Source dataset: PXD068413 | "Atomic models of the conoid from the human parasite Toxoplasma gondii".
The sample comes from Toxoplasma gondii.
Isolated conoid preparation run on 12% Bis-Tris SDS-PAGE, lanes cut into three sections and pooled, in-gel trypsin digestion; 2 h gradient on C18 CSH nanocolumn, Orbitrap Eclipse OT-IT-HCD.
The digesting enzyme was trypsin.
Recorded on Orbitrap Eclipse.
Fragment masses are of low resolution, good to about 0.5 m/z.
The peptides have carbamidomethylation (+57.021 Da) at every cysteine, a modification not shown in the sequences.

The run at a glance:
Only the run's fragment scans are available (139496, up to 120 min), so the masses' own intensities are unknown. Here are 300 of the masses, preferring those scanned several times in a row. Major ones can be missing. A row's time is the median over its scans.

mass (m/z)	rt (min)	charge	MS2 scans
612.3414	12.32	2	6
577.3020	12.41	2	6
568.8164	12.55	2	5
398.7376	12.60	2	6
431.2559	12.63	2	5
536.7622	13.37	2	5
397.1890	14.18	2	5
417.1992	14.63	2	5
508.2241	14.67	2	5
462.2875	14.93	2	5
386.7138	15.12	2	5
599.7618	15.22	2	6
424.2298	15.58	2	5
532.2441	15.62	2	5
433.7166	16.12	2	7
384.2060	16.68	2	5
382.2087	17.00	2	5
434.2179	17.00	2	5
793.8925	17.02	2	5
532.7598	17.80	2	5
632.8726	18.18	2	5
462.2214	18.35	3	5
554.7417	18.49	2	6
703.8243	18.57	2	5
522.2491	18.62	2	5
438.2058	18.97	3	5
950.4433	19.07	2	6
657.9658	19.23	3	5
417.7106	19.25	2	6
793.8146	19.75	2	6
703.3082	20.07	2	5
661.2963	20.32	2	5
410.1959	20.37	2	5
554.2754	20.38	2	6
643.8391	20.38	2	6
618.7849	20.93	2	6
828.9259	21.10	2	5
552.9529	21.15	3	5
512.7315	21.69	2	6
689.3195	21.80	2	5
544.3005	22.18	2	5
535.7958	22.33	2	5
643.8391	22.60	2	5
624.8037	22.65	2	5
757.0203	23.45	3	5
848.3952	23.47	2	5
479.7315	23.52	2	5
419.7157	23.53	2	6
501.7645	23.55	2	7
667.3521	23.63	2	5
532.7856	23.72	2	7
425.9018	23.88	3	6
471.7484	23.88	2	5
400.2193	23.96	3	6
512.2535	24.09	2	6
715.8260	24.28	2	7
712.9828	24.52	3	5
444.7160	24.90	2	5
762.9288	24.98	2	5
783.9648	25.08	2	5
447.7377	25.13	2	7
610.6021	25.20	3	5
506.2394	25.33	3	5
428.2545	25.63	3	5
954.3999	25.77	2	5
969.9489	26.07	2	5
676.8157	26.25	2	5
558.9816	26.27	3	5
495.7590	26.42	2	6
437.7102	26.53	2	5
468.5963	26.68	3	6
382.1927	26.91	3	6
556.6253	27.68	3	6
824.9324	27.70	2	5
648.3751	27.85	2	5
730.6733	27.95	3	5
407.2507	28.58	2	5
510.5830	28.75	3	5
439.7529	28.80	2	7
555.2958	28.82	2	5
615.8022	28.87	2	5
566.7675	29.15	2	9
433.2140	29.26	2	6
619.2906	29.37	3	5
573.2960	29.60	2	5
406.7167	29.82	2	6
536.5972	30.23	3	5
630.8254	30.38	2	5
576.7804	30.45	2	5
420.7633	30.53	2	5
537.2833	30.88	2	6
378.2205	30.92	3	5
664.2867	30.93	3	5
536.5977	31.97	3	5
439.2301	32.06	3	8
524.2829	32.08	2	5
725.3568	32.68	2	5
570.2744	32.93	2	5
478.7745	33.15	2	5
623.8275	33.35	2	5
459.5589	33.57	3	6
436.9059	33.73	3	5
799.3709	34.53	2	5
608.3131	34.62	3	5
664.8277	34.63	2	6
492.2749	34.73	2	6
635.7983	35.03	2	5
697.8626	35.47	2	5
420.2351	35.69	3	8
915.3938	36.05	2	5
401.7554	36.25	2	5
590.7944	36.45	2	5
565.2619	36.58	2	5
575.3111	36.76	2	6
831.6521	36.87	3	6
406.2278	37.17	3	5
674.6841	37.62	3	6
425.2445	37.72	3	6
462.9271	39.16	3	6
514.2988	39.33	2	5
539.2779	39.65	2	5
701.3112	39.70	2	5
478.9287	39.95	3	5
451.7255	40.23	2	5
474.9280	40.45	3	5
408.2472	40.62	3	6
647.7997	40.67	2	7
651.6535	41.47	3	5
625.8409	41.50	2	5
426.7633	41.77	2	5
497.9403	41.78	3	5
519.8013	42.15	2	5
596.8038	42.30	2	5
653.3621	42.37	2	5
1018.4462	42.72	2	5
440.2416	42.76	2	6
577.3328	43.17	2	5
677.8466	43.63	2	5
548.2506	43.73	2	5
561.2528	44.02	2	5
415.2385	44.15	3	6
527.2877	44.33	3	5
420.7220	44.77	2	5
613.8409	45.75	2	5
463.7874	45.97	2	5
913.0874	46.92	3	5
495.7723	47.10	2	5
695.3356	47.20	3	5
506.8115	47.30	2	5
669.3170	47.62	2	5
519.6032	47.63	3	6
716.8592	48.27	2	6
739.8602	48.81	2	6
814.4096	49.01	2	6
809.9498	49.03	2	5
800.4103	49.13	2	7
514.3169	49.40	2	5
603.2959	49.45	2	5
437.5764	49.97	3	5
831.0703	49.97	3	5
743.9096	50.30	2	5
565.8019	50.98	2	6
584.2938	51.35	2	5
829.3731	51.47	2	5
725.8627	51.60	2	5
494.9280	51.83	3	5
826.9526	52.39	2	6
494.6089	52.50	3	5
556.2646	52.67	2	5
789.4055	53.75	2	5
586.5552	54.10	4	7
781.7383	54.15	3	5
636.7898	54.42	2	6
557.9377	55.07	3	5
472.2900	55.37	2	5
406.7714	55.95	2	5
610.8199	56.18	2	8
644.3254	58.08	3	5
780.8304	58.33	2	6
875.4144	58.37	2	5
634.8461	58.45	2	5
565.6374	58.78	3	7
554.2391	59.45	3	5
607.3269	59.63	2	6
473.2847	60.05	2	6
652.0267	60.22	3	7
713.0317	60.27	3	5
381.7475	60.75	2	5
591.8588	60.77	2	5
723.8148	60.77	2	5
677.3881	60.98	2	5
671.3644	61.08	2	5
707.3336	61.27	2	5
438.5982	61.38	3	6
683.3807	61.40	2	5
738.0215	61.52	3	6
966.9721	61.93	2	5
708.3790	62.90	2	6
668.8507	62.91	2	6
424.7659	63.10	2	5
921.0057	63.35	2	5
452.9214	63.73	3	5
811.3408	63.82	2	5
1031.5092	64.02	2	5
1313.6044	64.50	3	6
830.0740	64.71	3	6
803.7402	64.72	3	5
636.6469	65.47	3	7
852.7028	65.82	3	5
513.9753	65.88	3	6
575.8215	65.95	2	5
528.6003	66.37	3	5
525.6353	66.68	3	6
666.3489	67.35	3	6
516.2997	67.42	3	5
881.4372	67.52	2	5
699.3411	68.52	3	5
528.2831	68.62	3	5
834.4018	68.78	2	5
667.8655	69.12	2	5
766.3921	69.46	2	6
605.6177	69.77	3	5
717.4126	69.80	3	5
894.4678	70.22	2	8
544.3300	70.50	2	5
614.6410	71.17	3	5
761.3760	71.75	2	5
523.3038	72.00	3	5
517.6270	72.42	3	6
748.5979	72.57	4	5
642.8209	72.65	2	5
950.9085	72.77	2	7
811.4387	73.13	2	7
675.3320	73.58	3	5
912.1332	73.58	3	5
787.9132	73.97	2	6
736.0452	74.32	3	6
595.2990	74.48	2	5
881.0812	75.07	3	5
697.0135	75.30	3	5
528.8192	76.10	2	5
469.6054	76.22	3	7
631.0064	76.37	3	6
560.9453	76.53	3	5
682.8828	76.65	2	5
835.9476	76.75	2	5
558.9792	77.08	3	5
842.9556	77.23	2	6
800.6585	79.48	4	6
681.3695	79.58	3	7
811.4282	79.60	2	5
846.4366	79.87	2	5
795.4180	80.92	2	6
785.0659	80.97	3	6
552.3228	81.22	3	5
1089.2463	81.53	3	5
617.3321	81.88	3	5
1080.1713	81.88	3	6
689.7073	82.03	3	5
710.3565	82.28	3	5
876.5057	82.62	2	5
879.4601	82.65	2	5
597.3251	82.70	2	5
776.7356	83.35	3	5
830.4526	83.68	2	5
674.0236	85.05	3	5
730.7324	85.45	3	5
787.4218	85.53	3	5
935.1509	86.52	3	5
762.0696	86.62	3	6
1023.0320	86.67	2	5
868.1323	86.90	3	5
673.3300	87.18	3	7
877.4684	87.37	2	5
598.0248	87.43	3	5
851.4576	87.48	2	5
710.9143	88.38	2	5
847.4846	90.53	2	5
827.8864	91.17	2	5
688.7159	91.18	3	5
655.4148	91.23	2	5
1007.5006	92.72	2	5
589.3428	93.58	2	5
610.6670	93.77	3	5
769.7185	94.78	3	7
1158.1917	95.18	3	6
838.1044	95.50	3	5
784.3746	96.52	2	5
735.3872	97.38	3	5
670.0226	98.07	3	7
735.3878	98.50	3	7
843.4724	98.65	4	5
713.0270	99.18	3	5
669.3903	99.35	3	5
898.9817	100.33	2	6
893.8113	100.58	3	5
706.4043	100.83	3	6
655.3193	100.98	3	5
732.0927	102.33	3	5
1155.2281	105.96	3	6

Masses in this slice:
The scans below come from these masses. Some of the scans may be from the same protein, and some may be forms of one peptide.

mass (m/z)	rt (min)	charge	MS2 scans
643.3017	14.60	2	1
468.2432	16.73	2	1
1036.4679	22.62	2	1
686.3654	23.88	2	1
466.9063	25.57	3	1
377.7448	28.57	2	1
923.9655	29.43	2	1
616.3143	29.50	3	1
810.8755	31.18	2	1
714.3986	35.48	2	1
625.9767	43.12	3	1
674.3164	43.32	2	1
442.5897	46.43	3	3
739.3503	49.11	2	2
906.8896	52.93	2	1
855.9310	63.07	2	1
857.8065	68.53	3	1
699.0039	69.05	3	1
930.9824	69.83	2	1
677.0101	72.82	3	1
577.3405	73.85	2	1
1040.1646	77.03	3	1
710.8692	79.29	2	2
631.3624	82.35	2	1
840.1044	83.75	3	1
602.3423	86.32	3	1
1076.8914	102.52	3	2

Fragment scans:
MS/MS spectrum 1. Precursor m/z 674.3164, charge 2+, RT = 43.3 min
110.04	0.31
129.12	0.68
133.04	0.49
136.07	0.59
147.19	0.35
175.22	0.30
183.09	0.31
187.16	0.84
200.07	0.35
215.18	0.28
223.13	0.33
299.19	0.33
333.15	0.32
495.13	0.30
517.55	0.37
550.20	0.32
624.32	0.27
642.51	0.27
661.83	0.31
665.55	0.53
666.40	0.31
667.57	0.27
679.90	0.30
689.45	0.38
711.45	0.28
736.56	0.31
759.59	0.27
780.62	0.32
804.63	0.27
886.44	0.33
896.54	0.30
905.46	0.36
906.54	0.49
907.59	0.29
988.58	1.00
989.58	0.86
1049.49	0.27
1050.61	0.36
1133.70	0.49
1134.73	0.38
Best candidate: QAVYFDGAYGEK
Confidence in the match: secure, 98%
From: Elongation factor G, mitochondrial (TGME49_260170, S8GCD1)
Identified fragments: y1 147.19 | y3 333.15 | y6 624.32 | y8 886.44 | y9 1049.49 | b2 200.07 | b3 299.19 | y1-H2O 129.12 | b2-NH3 183.09 | prec-H2O 2+ 665.55 | immonium Y 136.07

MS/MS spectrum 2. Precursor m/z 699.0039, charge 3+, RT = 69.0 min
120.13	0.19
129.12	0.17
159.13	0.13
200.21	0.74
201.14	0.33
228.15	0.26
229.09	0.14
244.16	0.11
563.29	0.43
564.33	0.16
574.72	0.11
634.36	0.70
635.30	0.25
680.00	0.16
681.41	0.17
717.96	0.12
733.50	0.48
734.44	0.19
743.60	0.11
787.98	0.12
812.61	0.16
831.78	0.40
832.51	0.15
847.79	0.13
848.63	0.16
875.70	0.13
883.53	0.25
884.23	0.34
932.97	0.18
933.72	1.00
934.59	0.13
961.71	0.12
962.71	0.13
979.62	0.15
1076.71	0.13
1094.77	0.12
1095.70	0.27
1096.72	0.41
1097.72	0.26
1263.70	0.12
Best candidate: GDGGFSGAEKLDEVVASDVSR
Confidence in the match: probable, 90%
From: PGAP1 family protein (TGME49_205040, S8GDV6)
Identified fragments: y5 563.29 | y6 634.36 | y7 733.50 | y8 832.51 | y10 1076.71 | y15 2+ 787.98 | y16 2+ 831.78 | y18 2+ 933.72 | b13 1263.70 | y2-H2O 244.16 | immonium F 120.13 | y5 iso1 564.33 | y6 iso1 635.30 | y7 iso1 734.44

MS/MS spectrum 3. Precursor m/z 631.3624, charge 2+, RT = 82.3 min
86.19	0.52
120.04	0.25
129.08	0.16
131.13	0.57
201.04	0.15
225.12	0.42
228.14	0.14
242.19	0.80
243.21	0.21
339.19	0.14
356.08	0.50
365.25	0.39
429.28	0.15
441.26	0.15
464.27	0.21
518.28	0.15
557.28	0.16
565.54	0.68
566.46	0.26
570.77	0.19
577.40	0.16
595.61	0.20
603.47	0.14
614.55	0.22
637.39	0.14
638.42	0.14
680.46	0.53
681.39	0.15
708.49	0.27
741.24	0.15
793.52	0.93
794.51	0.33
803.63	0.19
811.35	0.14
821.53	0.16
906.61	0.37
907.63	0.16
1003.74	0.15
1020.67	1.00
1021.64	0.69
Best candidate: LQNLLDTVFAK
Confidence in the match: secure, 99%
From: PGAP1 family protein (TGME49_205040, S8GDV6)
Identified fragments: y3 365.25 | y4 464.27 | y5 565.54 | y6 680.46 | y7 793.52 | y8 906.61 | y9 1020.67 | b2 242.19 | b3 356.08 | y1-H2O 129.08 | b2-NH3 225.12 | b3-NH3 339.19 | a4 441.26 | immonium F 120.04 | y5 iso1 566.46 | y6 iso1 681.39 | y7 iso1 794.51 | y8 iso1 907.63 | y9 iso1 1021.64

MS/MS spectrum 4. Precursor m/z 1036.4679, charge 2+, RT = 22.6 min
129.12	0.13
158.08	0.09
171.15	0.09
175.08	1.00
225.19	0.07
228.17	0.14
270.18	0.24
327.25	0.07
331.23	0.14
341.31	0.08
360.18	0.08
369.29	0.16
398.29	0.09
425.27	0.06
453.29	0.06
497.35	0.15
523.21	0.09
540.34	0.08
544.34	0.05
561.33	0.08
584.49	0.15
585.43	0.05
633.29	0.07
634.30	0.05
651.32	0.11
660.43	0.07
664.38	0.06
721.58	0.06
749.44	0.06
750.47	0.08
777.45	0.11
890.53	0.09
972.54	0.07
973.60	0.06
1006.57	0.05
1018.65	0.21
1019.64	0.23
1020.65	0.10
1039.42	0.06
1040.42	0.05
Best candidate: LKADDSSLCSSTGSCATPSK
Confidence in the match: uncertain, 60%
From: PGAP1 family protein (TGME49_205040, S8GDV6), if the peptide is right
Identified fragments: y3 331.23 | y7 750.47 | b12 2+ 633.29 | y1-H2O 129.12 | y9-H2O 890.53 | b2-NH3 225.19 | b9-H2O 972.54

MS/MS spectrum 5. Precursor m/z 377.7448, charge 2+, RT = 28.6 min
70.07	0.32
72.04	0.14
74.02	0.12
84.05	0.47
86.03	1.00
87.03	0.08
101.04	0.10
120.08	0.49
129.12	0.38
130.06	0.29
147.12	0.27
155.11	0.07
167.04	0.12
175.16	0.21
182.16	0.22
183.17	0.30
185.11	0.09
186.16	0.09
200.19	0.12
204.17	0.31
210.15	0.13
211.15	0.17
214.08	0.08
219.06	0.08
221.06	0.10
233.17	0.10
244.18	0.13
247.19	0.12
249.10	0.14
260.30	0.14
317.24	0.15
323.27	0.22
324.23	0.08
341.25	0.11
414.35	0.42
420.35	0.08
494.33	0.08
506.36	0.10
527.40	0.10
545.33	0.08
Best candidate: QVLPLGK
Confidence in the match: secure, 99%
From: PGAP1 family protein (TGME49_205040, S8GDV6)
Identified fragments: y1 147.12 | y2 204.17 | y3 317.24 | y4 414.35 | y5 527.40 | b3 341.25 | y1-H2O 129.12 | y2-H2O 186.16 | b2-H2O 210.15 | b2-NH3 211.15 | b3-H2O 323.27 | b4-H2O 420.35 | a1 101.04 | a2 200.19 | immonium P 70.07 | immonium V 72.04 | immonium L/I 86.03

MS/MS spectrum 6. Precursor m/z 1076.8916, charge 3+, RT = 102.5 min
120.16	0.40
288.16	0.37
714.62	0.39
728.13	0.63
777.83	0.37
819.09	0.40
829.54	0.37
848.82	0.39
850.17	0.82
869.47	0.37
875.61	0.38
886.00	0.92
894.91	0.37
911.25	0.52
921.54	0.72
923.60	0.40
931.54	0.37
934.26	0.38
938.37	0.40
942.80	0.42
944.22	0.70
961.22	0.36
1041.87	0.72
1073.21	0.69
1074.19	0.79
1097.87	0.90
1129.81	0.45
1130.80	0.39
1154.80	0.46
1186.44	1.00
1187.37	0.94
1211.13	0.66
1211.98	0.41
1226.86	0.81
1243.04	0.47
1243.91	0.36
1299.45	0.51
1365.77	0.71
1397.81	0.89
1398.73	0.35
Best candidate: GDDFPVLILLNM[Oxidation]NAPFPASRPQVASEVSAR via the M+1 peak
Confidence in the match: probable, 85%
From: PGAP1 family protein (TGME49_205040, S8GDV6)
Identified fragments: y14 2+ 728.13 | y16 2+ 850.17 | y18 2+ 942.80 | y20 2+ 1073.21 | y21 2+ 1129.81 | y22 2+ 1186.44 | y23 2+ 1243.04 | y24 2+ 1299.45 | b3 288.16 | immonium F 120.16

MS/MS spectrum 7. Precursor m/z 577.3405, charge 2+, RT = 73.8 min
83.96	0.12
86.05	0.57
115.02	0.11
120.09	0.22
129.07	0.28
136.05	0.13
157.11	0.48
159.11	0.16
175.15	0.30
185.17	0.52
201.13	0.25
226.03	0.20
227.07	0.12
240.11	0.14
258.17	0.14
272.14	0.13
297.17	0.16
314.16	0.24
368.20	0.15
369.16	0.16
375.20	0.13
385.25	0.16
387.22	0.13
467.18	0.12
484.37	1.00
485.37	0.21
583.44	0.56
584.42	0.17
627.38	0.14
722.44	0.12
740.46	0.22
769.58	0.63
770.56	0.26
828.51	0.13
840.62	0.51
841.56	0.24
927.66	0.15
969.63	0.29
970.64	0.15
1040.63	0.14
Best candidate: LAEAWVPLVR
Confidence in the match: secure, 99%
From: PGAP1 family protein (TGME49_205040, S8GDV6)
Identified fragments: y1 175.15 | y3 387.22 | y4 484.37 | y5 583.44 | y6 769.58 | y7 840.62 | y8 969.63 | y9 1040.63 | b2 185.17 | b3 314.16 | b4 385.25 | b3-NH3 297.17 | b4-NH3 368.20 | a2 or y1-H2O 157.11 | immonium W 159.11 | y5 iso1 584.42 | y6 iso1 770.56 | y7 iso1 841.56 | y8 iso1 970.64

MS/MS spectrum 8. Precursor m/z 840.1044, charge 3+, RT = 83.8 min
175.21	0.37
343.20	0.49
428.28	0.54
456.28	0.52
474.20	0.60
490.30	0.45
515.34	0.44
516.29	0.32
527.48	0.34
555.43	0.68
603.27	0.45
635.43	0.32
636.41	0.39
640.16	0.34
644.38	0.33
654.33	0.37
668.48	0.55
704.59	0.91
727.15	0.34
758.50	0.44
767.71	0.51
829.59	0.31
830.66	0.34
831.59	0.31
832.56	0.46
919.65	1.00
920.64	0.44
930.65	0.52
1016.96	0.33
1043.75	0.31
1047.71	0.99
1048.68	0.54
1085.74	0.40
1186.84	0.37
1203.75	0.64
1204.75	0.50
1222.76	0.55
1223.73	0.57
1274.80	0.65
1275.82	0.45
Best candidate: VLDGAVLVCCGVAGVQSQTLTVDR via the M+1 peak
Confidence in the match: probable, 90%
From: Elongation factor G, mitochondrial (TGME49_260170, S8GCD1)
Identified fragments: y1 175.21 | y4 490.30 | y5 603.27 | y6 704.59 | y7 832.56 | y8 919.65 | y9 1047.71 | y11 1203.75 | y12 1274.80 | b5 456.28 | b6 555.43 | b7 668.48 | b8 767.71 | b15-H2O 2+ 727.15 | y8 iso1 920.64 | y9 iso1 1048.68 | y11 iso1 1204.75 | y12 iso1 1275.82

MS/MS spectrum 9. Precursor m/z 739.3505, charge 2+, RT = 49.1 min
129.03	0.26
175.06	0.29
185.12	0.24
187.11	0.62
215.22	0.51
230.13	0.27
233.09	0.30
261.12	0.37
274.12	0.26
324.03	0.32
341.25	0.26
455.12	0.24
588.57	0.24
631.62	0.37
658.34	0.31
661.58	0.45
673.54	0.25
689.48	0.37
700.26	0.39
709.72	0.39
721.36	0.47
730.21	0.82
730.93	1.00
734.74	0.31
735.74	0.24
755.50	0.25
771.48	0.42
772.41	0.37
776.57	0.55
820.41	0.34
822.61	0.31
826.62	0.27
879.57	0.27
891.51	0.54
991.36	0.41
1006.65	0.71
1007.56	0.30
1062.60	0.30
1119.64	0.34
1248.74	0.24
Best candidate: QTELDDSTQVWR
Confidence in the match: secure, 99%
From: PGAP1 family protein (TGME49_205040, S8GDV6)
Identified fragments: y1 175.06 | y4 588.57 | y5 689.48 | y6 776.57 | y7 891.51 | y8 1006.65 | y9 1119.64 | y10 1248.74 | b2 230.13 | b3-H2O 341.25 | prec-H2O 2+ 730.21 | y8 iso1 1007.56

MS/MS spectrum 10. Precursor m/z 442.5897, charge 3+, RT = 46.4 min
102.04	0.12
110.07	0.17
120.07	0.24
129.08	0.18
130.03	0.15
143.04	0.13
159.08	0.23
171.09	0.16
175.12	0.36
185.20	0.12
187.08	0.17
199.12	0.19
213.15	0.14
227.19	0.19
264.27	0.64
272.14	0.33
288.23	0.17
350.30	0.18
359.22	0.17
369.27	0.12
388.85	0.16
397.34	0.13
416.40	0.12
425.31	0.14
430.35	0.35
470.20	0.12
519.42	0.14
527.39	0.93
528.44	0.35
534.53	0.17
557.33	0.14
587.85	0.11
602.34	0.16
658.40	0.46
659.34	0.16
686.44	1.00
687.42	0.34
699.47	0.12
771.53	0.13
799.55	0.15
Best candidate: VRVDSEIPAALR
Confidence in the match: secure, 99%
From: Elongation factor G, mitochondrial (TGME49_260170, S8GCD1)
Identified fragments: y1 175.12 | y2 288.23 | y3 359.22 | y4 430.35 | y5 527.39 | y5 2+ 264.27 | b4 470.20 | b5 557.33 | b6 686.44 | b7 799.55 | y5 iso1 528.44 | b6 iso1 687.42

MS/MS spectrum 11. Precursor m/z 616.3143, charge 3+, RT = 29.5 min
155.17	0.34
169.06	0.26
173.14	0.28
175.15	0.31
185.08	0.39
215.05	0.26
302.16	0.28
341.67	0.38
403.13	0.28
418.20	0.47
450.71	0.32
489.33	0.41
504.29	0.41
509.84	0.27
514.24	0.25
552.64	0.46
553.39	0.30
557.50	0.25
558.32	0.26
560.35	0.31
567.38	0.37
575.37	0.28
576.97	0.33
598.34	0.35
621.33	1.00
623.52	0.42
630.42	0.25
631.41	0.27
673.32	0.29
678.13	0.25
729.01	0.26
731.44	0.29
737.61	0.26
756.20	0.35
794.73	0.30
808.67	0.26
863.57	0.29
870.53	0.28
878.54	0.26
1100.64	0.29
Best candidate: ALATTPNSGGSASTAAAVGSR
Confidence in the match: probable, 90%
From: PGAP1 family protein (TGME49_205040, S8GDV6)
Identified fragments: y1 175.15 | y4 418.20 | y5 489.33 | y6 560.35 | y7 631.41 | b2 185.08 | b10 870.53 | b13 2+ 558.32 | y3-NH3 302.16 | b18-H2O 2+ or b8 756.20

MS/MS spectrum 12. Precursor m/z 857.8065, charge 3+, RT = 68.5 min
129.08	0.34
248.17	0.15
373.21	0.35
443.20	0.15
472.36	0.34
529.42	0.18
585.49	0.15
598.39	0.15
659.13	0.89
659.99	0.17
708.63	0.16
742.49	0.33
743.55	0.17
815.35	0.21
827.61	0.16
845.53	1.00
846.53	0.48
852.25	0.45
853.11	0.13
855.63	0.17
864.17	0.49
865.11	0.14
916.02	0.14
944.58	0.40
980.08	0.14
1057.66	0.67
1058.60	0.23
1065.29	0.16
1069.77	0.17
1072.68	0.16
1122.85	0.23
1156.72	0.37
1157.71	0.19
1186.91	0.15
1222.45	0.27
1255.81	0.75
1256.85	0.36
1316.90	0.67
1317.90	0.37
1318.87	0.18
Best candidate: unassigned

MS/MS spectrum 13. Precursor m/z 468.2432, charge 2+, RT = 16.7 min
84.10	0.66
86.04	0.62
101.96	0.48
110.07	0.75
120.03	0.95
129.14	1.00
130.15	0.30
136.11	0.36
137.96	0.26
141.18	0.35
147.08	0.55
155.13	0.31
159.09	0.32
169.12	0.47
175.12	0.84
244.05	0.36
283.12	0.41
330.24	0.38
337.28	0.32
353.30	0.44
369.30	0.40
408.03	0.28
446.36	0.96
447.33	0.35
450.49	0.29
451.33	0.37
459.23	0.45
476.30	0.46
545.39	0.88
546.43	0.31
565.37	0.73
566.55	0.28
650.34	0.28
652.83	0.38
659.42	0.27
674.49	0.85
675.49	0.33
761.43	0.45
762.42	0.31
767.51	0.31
Best candidate: SSSEVSALR
Confidence in the match: secure, 99%
From: PGAP1 family protein (TGME49_205040, S8GDV6)
Identified fragments: y4 446.36 | y5 545.39 | y6 674.49 | y7 761.43 | a2 147.08 | y1 or b2 175.12 | prec-H2O 2+ 459.23 | immonium L/I 86.04 | y4 iso1 447.33 | y5 iso1 546.43 | y6 iso1 675.49

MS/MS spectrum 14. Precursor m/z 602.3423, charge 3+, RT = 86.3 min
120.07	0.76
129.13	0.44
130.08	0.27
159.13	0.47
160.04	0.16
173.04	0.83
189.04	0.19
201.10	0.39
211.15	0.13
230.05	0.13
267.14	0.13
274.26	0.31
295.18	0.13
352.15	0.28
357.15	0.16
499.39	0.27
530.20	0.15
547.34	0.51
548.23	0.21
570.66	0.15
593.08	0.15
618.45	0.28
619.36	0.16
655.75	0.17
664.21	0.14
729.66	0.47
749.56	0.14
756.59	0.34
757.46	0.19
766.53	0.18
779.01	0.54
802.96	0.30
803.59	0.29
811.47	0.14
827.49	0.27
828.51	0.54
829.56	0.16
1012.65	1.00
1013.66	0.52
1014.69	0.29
Best candidate: SLFFGLKPSPLAPFQR
Confidence in the match: secure, 99%
From: PGAP1 family protein (TGME49_205040, S8GDV6)
Identified fragments: y4 547.34 | y4 2+ 274.26 | y5 618.45 | y7 828.51 | y9 1012.65 | y12 2+ 655.75 | y13 2+ 729.66 | y14 2+ 802.96 | b2 201.10 | y7-NH3 811.47 | a2 173.04 | immonium F 120.07 | y4 iso1 548.23 | y7 iso1 829.56 | y9 iso1 1013.66

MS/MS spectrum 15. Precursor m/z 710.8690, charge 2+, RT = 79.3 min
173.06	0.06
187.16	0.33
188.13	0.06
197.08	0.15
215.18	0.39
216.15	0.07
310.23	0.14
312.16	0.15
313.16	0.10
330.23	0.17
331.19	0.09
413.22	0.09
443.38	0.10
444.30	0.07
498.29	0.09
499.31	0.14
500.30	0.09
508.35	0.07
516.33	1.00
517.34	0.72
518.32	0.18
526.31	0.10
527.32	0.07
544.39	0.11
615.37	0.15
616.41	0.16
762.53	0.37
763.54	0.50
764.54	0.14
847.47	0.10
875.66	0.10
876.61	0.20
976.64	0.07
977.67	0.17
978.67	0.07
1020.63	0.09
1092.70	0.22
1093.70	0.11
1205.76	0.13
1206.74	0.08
Best candidate: unknown

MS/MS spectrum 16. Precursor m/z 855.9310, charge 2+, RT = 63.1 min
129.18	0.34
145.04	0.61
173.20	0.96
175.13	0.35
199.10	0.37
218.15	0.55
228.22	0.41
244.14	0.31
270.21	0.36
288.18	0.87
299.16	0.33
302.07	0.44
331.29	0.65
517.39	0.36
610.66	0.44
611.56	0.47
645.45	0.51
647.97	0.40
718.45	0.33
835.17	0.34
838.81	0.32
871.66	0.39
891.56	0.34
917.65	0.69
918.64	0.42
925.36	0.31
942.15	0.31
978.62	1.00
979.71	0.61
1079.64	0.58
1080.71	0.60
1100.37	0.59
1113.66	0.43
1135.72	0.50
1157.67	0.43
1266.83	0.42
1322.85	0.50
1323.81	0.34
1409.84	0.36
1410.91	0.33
Best candidate: TAESGGETSFVQSVIAK
Confidence in the match: secure, 99%
From: PGAP1 family protein (TGME49_205040, S8GDV6)
Identified fragments: y2 218.15 | y3 331.29 | y5 517.39 | y6 645.45 | y8 891.56 | y9 978.62 | y10 1079.64 | y13 1322.85 | y14 1409.84 | b2 173.20 | b3 302.07 | y1-H2O 129.18 | a2 145.04 | y9 iso1 979.71 | y13 iso1 1323.81 | y14 iso1 1410.91

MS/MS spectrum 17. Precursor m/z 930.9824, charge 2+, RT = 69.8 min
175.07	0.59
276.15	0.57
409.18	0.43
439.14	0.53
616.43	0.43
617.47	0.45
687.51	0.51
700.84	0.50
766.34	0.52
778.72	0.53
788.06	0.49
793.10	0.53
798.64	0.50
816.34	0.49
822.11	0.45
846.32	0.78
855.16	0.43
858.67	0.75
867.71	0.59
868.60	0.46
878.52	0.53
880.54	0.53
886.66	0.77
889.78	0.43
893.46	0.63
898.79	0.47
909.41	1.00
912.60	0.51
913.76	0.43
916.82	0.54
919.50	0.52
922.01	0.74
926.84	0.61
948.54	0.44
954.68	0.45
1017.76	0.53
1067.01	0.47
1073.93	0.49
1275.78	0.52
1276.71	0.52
Best candidate: LNTQEEETESSLVLLR
Confidence in the match: probable, 90%
From: Structural maintenance of chromosomes protein (TGME49_231170, S8F2V2)
Identified fragments: y1 175.07 | y6 700.84 | y8 916.82 | y9 1017.76 | y11 1275.78 | prec-H2O 2+ 922.01 | y11 iso1 1276.71

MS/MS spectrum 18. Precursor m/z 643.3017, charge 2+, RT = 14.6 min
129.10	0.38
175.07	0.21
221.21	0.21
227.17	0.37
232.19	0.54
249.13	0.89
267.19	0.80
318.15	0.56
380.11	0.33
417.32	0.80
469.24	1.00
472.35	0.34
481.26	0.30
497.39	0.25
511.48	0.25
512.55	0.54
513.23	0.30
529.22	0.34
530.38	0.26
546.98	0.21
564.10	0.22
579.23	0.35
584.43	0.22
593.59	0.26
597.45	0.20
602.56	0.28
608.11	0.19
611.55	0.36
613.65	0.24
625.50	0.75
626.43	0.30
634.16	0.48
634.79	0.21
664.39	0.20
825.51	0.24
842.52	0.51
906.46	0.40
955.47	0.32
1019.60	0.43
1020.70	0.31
Best candidate: EHLNQGM[Oxidation]LDGR
Confidence in the match: secure, 99%
From: RNA recognition motif-containing protein (TGME49_306600, A0A125YLJ2)
Identified fragments: y1 175.07 | y2 232.19 | y6 664.39 | y8 906.46 | y9 1019.60 | b2 267.19 | b3 380.11 | b2-H2O 249.13 | prec-H2O 2+ 634.16 | y9 iso1 1020.70

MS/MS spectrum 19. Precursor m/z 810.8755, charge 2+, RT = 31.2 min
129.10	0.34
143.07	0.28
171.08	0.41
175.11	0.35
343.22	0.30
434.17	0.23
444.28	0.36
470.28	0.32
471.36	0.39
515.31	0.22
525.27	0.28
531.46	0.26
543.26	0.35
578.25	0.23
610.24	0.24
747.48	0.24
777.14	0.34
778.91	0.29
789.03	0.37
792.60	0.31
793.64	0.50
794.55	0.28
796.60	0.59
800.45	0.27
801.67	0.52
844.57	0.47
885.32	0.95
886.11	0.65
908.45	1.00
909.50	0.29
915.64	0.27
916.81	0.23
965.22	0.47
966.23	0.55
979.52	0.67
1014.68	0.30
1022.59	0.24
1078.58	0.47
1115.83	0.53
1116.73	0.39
Best candidate: AVGDTVVAPDM[Oxidation]DEASK
Confidence in the match: probable, 90%
From: Structural maintenance of chromosomes protein (TGME49_231170, S8F2V2)
Identified fragments: y4 434.17 | y8 908.45 | y9 979.52 | y10 1078.58 | b2 171.08 | b4 343.22 | b5 444.28 | b6 543.26 | y1-H2O 129.10 | b6-H2O 525.27 | a2 143.07 | a6 515.31 | prec-H2O 2+ 801.67 | y8 iso1 909.50

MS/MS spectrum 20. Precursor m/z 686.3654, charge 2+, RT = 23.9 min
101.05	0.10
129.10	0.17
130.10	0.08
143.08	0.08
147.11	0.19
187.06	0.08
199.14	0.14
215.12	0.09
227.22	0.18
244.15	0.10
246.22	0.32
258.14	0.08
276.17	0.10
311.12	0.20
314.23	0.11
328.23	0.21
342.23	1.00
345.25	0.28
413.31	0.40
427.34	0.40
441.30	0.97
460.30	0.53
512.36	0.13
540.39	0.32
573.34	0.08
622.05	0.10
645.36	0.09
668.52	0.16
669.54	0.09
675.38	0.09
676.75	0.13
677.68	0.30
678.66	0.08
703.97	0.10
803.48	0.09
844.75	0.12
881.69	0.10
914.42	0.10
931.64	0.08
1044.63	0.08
Best candidate: QAQLQQASAAVEK
Confidence in the match: secure, 99%
From: Structural maintenance of chromosomes protein (TGME49_231170, S8F2V2)
Identified fragments: y1 147.11 | y2 276.17 | y7 675.38 | y8 803.48 | y9 931.64 | y10 1044.63 | b3 328.23 | b4 441.30 | y1-H2O 129.10 | y2-H2O 258.14 | y9-NH3 914.42 | b3-NH3 311.12 | a1 101.05 | a4 413.31 | prec-H2O 2+ 677.68

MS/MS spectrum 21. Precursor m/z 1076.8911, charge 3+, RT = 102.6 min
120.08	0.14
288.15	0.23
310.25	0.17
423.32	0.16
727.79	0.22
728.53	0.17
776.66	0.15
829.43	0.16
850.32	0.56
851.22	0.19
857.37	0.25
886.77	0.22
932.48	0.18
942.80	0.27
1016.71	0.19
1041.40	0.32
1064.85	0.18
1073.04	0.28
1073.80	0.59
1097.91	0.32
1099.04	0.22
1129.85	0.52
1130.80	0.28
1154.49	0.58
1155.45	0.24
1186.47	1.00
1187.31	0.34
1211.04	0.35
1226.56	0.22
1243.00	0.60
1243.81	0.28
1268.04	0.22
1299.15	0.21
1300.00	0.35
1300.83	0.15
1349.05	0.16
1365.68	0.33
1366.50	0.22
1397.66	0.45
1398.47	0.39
Best candidate: GDDFPVLILLNM[Oxidation]NAPFPASRPQVASEVSAR via the M+1 peak
Confidence in the match: favoured, 80%
From: PGAP1 family protein (TGME49_205040, S8GDV6), if the peptide is right
Identified fragments: y14 2+ 727.79 | y16 2+ 850.32 | y18 2+ 942.80 | y20 2+ 1073.04 | y21 2+ 1129.85 | y22 2+ 1186.47 | y23 2+ 1243.00 | y24 2+ 1299.15 | y25 2+ 1349.05 | y26 2+ 1397.66 | b3 288.15 | b8 857.37 | immonium F 120.08

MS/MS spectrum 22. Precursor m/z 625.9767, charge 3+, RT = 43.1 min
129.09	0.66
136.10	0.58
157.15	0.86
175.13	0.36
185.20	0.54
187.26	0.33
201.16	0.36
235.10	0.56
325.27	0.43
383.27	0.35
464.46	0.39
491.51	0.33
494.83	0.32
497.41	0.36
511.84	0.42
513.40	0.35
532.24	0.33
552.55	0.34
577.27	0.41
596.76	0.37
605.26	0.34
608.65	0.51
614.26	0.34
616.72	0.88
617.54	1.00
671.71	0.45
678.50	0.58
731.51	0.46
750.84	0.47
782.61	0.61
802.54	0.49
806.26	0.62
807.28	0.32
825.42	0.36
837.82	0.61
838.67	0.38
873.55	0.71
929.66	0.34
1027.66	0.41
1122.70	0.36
Best candidate: AIQGM[Oxidation]QGFVYHDQPLR
Confidence in the match: secure, 99%
From: RNA recognition motif-containing protein (TGME49_309800, A0A125YM05)
Identified fragments: y1 175.13 | y4 513.40 | y8 1027.66 | y10 2+ 616.72 | y13 2+ 782.61 | b2 185.20 | a2 or y1-H2O 157.15 | immonium Y 136.10

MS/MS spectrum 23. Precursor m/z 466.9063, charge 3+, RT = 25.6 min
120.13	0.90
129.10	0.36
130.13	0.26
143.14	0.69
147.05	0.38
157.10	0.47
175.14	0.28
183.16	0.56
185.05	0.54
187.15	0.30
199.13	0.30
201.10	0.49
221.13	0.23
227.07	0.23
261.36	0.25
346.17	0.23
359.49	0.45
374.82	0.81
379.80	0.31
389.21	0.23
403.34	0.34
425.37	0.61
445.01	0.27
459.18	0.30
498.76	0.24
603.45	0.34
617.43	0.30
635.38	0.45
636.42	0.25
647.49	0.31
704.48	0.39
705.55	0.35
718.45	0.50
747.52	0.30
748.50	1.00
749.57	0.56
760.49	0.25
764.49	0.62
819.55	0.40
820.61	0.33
Best candidate: EDGTFTPRPPGPK
Confidence in the match: secure, 99%
From: RNA recognition motif-containing protein (TGME49_309800, A0A125YM05)
Identified fragments: y1 147.05 | y8 2+ 425.37 | y9 2+ 498.76 | y12 2+ 635.38 | b4 403.34 | y1-H2O 129.10 | b2-H2O 227.07 | y7 2+ or b7 2+ 374.82 | y7 or b7 748.50 | immonium F 120.13

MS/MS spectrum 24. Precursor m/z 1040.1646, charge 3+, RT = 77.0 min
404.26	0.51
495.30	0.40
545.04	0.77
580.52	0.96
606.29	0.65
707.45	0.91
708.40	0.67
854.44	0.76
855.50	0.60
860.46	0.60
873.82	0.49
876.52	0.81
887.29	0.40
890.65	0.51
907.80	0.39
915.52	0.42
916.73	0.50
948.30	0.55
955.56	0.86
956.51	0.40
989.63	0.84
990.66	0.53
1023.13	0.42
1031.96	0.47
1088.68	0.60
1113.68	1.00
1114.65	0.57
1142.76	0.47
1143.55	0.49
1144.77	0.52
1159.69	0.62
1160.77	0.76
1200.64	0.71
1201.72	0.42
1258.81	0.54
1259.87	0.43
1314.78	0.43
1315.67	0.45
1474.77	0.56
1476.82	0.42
Best candidate: EVPHAVAGDIVAVSGLECNSGTTFTSDAASR
Confidence in the match: secure, 99%
From: Elongation factor G, mitochondrial (TGME49_260170, S8GCD1)
Identified fragments: y4 404.26 | y6 606.29 | y7 707.45 | y8 854.44 | y9 955.56 | y11 1113.68 | y12 1200.64 | y13 1314.78 | y14 1474.77 | y17 2+ 887.29 | b9 876.52 | b10 989.63 | b10 2+ 495.30 | b11 1088.68 | b11 2+ 545.04 | b12 1159.69 | b12 2+ 580.52 | b13 1258.81 | b21 2+ 1031.96 | y9 iso1 956.51 | b10 iso1 990.66 | y11 iso1 1114.65 | y12 iso1 1201.72 | b13 iso1 1259.87

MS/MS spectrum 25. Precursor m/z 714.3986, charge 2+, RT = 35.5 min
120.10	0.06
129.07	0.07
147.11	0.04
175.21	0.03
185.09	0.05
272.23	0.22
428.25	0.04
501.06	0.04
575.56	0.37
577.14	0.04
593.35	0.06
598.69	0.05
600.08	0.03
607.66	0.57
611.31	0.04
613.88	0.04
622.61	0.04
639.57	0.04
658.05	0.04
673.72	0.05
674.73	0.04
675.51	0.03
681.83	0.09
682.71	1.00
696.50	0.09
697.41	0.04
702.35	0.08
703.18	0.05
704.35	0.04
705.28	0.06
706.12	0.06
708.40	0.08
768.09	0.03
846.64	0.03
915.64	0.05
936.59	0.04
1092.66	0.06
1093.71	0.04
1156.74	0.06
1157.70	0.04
Best candidate: unknown

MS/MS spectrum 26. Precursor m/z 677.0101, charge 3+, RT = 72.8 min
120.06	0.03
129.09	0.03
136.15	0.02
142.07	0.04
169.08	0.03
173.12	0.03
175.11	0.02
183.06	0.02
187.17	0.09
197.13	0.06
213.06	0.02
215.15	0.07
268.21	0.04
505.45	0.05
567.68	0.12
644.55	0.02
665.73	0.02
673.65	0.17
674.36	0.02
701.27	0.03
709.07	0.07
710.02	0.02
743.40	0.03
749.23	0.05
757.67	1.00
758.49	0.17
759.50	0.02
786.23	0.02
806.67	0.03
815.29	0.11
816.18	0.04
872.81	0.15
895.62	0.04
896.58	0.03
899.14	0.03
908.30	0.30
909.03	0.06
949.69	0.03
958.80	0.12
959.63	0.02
Best candidate: LTADDPAPDFSRPFNLPR
Confidence in the match: secure, 99%
From: PGAP1 family protein (TGME49_205040, S8GDV6)
Identified fragments: y1 175.11 | y6 743.40 | y9 2+ 567.68 | y11 2+ 673.65 | y12 2+ 709.07 | y13 2+ 757.67 | y14 2+ 815.29 | y15 2+ 872.81 | y16 2+ 908.30 | y17 2+ 958.80 | b2 215.15 | b2-H2O 197.13 | b3-H2O 268.21 | a2 187.17 | immonium F 120.06

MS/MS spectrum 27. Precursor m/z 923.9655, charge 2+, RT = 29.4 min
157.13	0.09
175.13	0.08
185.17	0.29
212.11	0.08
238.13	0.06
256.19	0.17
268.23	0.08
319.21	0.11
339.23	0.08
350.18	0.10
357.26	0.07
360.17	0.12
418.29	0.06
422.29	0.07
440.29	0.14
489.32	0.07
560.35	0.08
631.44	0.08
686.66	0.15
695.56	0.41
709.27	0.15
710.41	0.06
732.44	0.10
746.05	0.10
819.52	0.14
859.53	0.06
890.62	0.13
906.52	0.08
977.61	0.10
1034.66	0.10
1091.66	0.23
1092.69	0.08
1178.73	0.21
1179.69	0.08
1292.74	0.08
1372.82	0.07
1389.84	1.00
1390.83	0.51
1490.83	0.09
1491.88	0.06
The same neutral mass as scan 11, in a different charge state and at about the same time. Shared peaks include that scan's b2, y1, y4, y6 and y7.
Best candidate: ALATTPNSGGSASTAAAVGSR
Confidence in the match: secure, 99%
From: PGAP1 family protein (TGME49_205040, S8GDV6)
Identified fragments: y1 175.13 | y3 319.21 | y4 418.29 | y6 560.35 | y7 631.44 | y8 732.44 | y9 819.52 | y10 890.62 | y11 977.61 | y12 1034.66 | y13 1091.66 | y14 1178.73 | y15 1292.74 | y16 1389.84 | y16 2+ 695.56 | y17 1490.83 | y17 2+ 746.05 | b2 185.17 | b3 256.19 | b4 357.26 | y16-NH3 1372.82 | y16-H2O 2+ 686.66 | b3-H2O 238.13 | b4-H2O 339.23 | b5-H2O 440.29 | y1-H2O or a2 157.13 | y13 iso1 1092.69 | y14 iso1 1179.69 | y16 iso1 1390.83 | y17 iso1 1491.88

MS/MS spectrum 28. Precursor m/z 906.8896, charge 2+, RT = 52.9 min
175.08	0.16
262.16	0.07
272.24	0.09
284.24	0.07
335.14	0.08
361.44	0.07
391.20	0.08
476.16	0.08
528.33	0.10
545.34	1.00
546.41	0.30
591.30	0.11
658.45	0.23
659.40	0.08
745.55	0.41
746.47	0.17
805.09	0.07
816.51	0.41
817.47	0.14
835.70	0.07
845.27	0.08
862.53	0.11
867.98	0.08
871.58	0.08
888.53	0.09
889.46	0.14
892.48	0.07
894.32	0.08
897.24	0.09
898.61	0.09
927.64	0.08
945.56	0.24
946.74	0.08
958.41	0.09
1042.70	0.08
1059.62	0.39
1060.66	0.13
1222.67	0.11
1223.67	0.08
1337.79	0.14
Best candidate: SSEGDDYNEASLPLCR
Confidence in the match: secure, 99%
From: PGAP1 family protein (TGME49_205040, S8GDV6)
Identified fragments: y2 335.14 | y4 545.34 | y5 658.45 | y6 745.55 | y7 816.51 | y8 945.56 | y9 1059.62 | y10 1222.67 | y11 1337.79 | b5 476.16 | b6 591.30 | y4-NH3 528.33 | y8-H2O 927.64 | y9-NH3 1042.70 | b2 or y1 175.08 | y4 iso1 546.41 | y5 iso1 659.40 | y6 iso1 746.47 | y7 iso1 817.47 | y8 iso1 946.74 | y9 iso1 1060.66 | y10 iso1 1223.67

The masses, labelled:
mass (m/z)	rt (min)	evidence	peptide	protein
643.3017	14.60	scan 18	EHLNQGM[Oxidation]LDGR	RNA recognition motif-containing protein (A0A125YLJ2)
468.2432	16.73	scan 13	SSSEVSALR	PGAP1 family protein (S8GDV6)
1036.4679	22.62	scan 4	LKADDSSLCSSTGSCATPSK (uncertain)	PGAP1 family protein (S8GDV6), if the peptide is right
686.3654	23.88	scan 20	QAQLQQASAAVEK	Structural maintenance of chromosomes protein (S8F2V2)
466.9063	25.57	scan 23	EDGTFTPRPPGPK	RNA recognition motif-containing protein (A0A125YM05)
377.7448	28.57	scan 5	QVLPLGK	PGAP1 family protein (S8GDV6)
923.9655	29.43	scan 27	ALATTPNSGGSASTAAAVGSR	PGAP1 family protein (S8GDV6)
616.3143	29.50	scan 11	ALATTPNSGGSASTAAAVGSR	PGAP1 family protein (S8GDV6)
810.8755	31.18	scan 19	AVGDTVVAPDM[Oxidation]DEASK	Structural maintenance of chromosomes protein (S8F2V2)
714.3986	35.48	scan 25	not assigned	-
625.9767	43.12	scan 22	AIQGM[Oxidation]QGFVYHDQPLR	RNA recognition motif-containing protein (A0A125YM05)
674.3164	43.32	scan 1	QAVYFDGAYGEK	Elongation factor G, mitochondrial (S8GCD1)
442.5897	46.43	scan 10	VRVDSEIPAALR	Elongation factor G, mitochondrial (S8GCD1)
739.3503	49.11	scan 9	QTELDDSTQVWR	PGAP1 family protein (S8GDV6)
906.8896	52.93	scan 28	SSEGDDYNEASLPLCR	PGAP1 family protein (S8GDV6)
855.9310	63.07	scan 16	TAESGGETSFVQSVIAK	PGAP1 family protein (S8GDV6)
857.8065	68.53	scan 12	not assigned	-
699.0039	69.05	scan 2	GDGGFSGAEKLDEVVASDVSR	PGAP1 family protein (S8GDV6)
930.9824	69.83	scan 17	LNTQEEETESSLVLLR	Structural maintenance of chromosomes protein (S8F2V2)
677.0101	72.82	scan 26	LTADDPAPDFSRPFNLPR	PGAP1 family protein (S8GDV6)
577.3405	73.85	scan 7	LAEAWVPLVR	PGAP1 family protein (S8GDV6)
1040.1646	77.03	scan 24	EVPHAVAGDIVAVSGLECNSGTTFTSDAASR	Elongation factor G, mitochondrial (S8GCD1)
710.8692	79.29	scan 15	not assigned	-
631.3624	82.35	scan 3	LQNLLDTVFAK	PGAP1 family protein (S8GDV6)
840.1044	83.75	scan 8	VLDGAVLVCCGVAGVQSQTLTVDR via the M+1 peak	Elongation factor G, mitochondrial (S8GCD1)
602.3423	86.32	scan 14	SLFFGLKPSPLAPFQR	PGAP1 family protein (S8GDV6)
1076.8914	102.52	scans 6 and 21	GDDFPVLILLNM[Oxidation]NAPFPASRPQVASEVSAR via the M+1 peak	PGAP1 family protein (S8GDV6)

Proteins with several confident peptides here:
- Scans 1, 8, 10 and 24: 4 peptides of Elongation factor G, mitochondrial (TGME49_260170, S8GCD1). These scans cover residues 273-296, 357-380 and 541-571 of its 883 residues.
- Scans 2, 3, 5, 6, 7, 9, 11, 13, 14, 16, 26, 27 and 28: 12 peptides of PGAP1 family protein (TGME49_205040, S8GDV6). These scans cover residues 195-212, 255-261, 399-407, 655-685, 747-757, 868-899, 907-927, 1055-1084, 1697-1713 and 1937-1948 of its 2110 residues. Scans 4 and 21 may belong here too.
- Scans 17, 19 and 20: 3 peptides of Structural maintenance of chromosomes protein (TGME49_231170, S8F2V2). These scans cover residues 793-808, 896-911 and 1121-1133 of its 1528 residues.
- Scans 22 and 23: 2 peptides of RNA recognition motif-containing protein (TGME49_309800, A0A125YM05). These scans cover residues 172-187 and 201-213 of its 385 residues.